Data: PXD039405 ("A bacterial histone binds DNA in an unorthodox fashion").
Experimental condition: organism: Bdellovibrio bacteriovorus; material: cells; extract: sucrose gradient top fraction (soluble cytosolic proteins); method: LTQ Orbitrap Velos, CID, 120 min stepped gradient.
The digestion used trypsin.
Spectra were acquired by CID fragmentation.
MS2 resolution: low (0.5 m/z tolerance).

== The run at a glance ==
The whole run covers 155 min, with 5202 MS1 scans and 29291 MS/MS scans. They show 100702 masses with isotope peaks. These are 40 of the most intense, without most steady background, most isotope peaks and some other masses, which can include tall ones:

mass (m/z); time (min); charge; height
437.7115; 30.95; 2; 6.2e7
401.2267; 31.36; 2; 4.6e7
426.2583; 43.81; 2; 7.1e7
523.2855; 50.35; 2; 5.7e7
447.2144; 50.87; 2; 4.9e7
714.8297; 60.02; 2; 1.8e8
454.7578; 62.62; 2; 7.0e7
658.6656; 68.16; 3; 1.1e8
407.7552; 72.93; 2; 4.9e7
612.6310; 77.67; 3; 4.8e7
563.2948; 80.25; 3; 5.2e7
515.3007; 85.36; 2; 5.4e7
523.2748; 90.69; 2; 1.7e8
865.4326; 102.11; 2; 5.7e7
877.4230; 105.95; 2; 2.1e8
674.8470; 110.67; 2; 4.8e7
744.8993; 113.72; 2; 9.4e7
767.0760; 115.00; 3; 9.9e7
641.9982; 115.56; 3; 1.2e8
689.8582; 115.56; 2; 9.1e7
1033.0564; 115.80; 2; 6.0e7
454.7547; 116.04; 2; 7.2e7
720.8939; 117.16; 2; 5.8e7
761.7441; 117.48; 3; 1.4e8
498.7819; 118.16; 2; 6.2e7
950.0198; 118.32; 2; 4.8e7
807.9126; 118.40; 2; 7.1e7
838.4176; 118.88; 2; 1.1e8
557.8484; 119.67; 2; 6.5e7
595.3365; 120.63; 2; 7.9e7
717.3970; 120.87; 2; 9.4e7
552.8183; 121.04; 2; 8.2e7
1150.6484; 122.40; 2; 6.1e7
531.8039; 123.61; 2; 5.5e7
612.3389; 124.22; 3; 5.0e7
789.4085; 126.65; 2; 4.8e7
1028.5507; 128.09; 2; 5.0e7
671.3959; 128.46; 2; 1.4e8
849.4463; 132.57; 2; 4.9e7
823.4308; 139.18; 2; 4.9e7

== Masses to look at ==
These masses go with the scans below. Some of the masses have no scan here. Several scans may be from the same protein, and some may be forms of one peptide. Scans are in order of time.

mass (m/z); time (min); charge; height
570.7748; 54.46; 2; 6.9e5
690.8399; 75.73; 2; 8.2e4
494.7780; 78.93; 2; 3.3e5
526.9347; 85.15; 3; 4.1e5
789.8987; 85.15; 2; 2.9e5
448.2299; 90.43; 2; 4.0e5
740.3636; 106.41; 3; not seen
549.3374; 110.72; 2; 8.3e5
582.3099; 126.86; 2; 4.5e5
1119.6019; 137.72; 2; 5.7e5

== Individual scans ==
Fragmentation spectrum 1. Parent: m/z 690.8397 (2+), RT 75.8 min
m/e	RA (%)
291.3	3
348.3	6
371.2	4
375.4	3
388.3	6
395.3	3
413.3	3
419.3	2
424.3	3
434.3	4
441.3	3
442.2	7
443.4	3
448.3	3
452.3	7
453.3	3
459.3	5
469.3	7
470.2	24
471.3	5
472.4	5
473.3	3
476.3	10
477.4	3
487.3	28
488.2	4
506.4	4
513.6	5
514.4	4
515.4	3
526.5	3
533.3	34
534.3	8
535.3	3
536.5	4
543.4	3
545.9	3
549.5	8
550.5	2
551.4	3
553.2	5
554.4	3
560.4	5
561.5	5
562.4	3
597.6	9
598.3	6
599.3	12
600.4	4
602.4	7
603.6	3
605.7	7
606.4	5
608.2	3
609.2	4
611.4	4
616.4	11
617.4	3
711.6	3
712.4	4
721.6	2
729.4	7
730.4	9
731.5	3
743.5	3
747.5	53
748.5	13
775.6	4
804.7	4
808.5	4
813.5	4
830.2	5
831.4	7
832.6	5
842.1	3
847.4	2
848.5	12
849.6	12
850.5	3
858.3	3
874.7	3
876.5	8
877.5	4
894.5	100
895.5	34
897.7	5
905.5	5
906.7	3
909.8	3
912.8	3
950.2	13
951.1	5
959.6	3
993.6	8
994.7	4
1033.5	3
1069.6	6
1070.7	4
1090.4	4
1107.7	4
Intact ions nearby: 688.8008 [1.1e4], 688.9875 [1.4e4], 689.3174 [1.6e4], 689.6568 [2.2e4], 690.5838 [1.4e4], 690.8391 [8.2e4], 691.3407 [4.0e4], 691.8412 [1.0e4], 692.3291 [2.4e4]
Shortlist: {"SGENVFLTGGAGSGK": "secure"}
Peak assignments: y3 = 291.3 | y4 = 348.3 | b4-NH3 = 371.2 | b4 = 388.3 | y5 = 419.3 | b5-H2O = 469.3 | b5-NH3 = 470.2 | b5-NH3+i = 471.3 | y6 = 476.3 | y6+i = 477.4 | b5 = 487.3 | b5+i = 488.2 | y7 = 533.3 | y7+i = 534.3 | a6 = 606.4 | b6-H2O or y8-H2O = 616.4 | b7-NH3 or y9-NH3 = 730.4 | y9 = 747.5 | y9+i = 748.5 | b8-NH3 = 831.4 | b8 = 848.5 | y10-H2O = 876.5 | y10 = 894.5 | y10+i = 895.5 | b9 = 905.5 | b9+i = 906.7 | y11 = 993.6 | y11+i = 994.7 | b11 = 1033.5

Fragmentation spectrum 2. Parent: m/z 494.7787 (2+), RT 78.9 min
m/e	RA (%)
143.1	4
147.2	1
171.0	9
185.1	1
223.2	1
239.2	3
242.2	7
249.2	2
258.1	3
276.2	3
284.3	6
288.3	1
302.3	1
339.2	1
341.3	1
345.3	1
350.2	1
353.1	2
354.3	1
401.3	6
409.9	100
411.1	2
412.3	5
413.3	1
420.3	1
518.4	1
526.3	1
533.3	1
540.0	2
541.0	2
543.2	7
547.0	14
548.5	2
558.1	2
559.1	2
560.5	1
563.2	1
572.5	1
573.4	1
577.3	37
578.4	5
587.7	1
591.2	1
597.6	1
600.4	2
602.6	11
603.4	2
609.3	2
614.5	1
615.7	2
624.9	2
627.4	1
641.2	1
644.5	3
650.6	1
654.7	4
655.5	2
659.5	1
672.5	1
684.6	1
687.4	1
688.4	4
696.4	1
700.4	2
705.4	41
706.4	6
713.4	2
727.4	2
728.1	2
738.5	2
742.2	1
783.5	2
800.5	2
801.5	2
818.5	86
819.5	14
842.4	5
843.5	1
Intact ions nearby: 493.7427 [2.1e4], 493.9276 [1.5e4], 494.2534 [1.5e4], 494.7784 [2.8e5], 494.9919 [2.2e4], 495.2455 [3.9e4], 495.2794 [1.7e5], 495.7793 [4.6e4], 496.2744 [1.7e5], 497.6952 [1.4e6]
Shortlist: {"AVLQMGLEK": "secure"}
Peak assignments: a2 = 143.1 | b2 = 171.0 | y2-H2O = 258.1 | y2 = 276.2 | b3 = 284.3 | y7^2 = 409.9 | b4 = 412.3 | b4+i = 413.3 | b5 = 543.2 | y5 = 577.3 | y5+i = 578.4 | y6-NH3 = 688.4 | y6 = 705.4 | y6+i = 706.4 | b7 = 713.4 | y7 = 818.5 | y7+i = 819.5 | b8 = 842.4 | b8+i = 843.5

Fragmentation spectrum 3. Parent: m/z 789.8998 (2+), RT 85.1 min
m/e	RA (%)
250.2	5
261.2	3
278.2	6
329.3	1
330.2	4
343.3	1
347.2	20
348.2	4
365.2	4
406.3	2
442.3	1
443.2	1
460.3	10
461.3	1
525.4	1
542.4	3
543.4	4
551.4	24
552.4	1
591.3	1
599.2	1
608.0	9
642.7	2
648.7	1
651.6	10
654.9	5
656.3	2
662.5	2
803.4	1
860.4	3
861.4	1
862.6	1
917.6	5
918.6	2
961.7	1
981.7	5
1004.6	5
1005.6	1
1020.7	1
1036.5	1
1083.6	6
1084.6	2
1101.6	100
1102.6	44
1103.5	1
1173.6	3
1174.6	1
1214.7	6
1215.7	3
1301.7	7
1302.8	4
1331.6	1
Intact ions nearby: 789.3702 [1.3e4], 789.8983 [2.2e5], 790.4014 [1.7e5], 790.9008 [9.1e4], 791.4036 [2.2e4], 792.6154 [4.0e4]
Shortlist: {"NYSLPSGGFIHSATK": "secure"}
Peak assignments: a2 = 250.2 | b2-NH3 = 261.2 | b2 = 278.2 | b3-H2O = 347.2 | b3 = 365.2 | y4 = 406.3 | b4-H2O = 460.3 | y11-H2O^2 = 542.4 | y5 = 543.4 | y11^2 = 551.4 | y12^2 = 608.0 | y13^2 = 651.6 | y6 = 656.3 | y8 = 860.4 | y8+i = 861.4 | y9 = 917.6 | y9+i = 918.6 | y10 = 1004.6 | y10+i = 1005.6 | b10 = 1036.5 | y11-H2O = 1083.6 | y11 = 1101.6 | y11+i = 1102.6 | b11 = 1173.6 | b11+i = 1174.6 | y12 = 1214.7 | y12+i = 1215.7 | y13 = 1301.7 | y13+i = 1302.8 | b13 = 1331.6

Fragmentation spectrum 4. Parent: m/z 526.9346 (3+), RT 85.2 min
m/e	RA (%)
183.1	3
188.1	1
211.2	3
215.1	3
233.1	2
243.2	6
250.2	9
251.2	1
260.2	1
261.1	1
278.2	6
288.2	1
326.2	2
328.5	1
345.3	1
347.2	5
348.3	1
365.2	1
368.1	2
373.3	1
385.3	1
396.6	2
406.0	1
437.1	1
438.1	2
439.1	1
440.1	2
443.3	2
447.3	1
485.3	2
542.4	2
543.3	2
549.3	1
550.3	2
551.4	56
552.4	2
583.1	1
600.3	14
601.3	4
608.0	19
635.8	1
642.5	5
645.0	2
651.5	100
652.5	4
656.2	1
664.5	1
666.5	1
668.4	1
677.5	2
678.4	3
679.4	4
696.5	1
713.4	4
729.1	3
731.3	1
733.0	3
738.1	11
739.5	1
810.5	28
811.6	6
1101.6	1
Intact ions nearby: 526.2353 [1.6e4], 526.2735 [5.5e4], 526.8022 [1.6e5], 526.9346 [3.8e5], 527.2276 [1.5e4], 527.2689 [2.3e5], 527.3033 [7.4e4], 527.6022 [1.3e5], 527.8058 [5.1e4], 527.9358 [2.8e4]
Same neutral mass as scan 3, at another charge and at about the same time. The peaks in common include scan 3's b2, y5, y11^2, y12^2 and y13^2.
Shortlist: {"NYSLPSGGFIHSATK": "secure"}
Peak assignments: a2 = 250.2 | b2 = 278.2 | b3-H2O = 347.2 | y11^3 = 368.1 | y5 = 543.3 | y11^2 = 551.4 | y12^2 = 608.0 | y13-H2O^2 = 642.5 | y13^2 = 651.5 | y14^2 = 733.0

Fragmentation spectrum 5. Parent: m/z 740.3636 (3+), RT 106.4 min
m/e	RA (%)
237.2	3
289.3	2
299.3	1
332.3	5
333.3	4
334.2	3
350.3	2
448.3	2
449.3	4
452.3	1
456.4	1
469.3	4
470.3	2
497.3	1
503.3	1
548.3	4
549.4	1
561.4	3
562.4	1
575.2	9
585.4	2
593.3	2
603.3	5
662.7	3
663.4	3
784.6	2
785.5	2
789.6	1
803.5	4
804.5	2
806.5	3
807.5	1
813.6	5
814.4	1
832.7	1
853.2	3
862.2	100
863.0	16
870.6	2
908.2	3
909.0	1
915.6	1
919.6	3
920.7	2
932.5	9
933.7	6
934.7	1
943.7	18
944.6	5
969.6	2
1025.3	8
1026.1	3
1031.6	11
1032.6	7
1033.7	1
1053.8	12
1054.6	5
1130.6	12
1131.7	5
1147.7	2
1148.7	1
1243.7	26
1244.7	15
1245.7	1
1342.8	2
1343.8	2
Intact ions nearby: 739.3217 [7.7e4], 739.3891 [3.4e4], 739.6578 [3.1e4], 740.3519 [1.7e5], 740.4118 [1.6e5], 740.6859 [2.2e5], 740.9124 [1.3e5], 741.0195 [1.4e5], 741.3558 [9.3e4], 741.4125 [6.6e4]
Shortlist: not identified

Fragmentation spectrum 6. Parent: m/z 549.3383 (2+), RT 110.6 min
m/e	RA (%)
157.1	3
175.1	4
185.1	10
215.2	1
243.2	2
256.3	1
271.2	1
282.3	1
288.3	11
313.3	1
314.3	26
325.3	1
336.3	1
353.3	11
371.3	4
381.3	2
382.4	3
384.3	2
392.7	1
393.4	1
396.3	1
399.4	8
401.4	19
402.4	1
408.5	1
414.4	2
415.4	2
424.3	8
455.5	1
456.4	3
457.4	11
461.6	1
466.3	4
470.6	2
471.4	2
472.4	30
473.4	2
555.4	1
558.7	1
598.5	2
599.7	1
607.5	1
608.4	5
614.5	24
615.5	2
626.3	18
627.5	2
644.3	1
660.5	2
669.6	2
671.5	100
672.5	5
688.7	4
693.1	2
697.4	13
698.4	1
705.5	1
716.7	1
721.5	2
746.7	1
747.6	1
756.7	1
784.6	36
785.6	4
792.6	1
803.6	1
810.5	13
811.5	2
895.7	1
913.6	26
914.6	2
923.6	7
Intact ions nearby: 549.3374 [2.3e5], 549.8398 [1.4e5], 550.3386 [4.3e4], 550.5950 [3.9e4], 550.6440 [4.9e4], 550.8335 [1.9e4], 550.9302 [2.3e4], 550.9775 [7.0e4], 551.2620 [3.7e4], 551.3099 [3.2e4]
Shortlist: {"AIEIGAAALIR": "secure"}
Peak assignments: y1 = 175.1 | b2 = 185.1 | y2 = 288.3 | b3 = 314.3 | y3-NH3 = 384.3 | a4 = 399.4 | y3 = 401.4 | y3+i = 402.4 | a5 = 456.4 | y9^2 = 457.4 | b5-H2O = 466.3 | y4 = 472.4 | y4+i = 473.4 | a7 = 598.5 | b7-H2O = 608.4 | y6 = 614.5 | y6+i = 615.5 | b7 = 626.3 | y7 = 671.5 | y7+i = 672.5 | b8 = 697.4 | b8+i = 698.4 | y8 = 784.6 | y8+i = 785.6 | b9 = 810.5 | b9+i = 811.5 | y9 = 913.6 | y9+i = 914.6 | b10 = 923.6

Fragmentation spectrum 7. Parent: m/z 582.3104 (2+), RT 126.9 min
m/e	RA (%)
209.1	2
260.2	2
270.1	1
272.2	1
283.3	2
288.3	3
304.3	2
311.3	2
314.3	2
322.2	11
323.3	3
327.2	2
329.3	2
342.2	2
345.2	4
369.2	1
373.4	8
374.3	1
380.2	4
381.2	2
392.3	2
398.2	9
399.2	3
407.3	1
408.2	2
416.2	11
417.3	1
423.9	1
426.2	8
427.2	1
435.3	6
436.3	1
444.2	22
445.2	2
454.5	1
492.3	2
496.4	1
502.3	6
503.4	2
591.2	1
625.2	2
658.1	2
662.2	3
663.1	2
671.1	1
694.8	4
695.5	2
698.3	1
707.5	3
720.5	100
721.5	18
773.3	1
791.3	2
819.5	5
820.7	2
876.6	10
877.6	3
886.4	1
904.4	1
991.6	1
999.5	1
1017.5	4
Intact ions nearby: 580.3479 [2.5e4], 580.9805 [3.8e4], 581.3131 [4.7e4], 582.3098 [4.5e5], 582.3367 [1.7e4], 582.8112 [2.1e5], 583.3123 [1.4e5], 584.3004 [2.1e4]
Shortlist: {"ATSLAM(ox)REIR": "probable"}
Peak assignments: y2 = 288.3 | a4 = 345.2 | b4 = 373.4 | b4+i = 374.3 | a5 = 416.2 | b5-H2O = 426.2 | b5-H2O+i = 427.2 | b5 = 444.2 | b5+i = 445.2 | y5 = 720.5 | y5+i = 721.5 | b8 = 876.6 | b8+i = 877.6

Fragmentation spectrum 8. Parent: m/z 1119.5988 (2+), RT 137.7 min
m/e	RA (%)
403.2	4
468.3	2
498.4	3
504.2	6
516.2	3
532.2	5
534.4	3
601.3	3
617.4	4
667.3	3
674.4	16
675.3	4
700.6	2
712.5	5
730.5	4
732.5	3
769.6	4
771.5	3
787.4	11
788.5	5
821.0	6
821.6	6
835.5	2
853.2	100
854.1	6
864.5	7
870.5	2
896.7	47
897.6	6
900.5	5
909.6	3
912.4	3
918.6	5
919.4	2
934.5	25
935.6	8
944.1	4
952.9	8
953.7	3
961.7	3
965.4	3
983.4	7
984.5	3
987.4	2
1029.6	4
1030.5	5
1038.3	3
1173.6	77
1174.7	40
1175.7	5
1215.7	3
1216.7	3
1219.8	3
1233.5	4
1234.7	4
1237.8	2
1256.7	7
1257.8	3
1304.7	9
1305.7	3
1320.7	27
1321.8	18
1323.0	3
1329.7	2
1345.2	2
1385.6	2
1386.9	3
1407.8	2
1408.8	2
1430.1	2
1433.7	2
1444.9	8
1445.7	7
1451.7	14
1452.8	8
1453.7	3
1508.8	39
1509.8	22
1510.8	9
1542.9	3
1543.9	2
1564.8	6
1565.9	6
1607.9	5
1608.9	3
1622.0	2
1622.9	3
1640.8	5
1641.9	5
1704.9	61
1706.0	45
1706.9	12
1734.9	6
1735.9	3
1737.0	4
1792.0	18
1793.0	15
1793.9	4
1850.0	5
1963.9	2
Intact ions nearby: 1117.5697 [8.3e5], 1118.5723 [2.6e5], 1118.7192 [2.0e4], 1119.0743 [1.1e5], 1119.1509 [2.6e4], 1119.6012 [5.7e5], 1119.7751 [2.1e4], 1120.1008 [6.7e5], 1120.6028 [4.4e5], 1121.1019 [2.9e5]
Shortlist: unknown

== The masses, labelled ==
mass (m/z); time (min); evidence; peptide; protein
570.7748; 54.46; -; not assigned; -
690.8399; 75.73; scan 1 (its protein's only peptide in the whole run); SGENVFLTGGAGSGK; pif1 (rests on one peptide)
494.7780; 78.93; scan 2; AVLQMGLEK; manA
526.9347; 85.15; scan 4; NYSLPSGGFIHSATK; manA
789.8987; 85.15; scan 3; NYSLPSGGFIHSATK; manA
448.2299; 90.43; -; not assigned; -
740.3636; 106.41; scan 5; not assigned; -
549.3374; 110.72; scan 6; AIEIGAAALIR; manA
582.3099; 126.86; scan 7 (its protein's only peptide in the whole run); ATSLAM(ox)REIR; dTDP-4-dehydrorhamnose reductase (A0A150WGD5) (rests on one peptide)
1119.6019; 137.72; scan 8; not assigned; -

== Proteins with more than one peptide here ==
- Scans 2, 3, 4 and 6: 3 peptides of Mannose-6-phosphate isomerase (manA, Q6MJ64). These scans cover residues 73-98 and 301-309 of its 376 residues.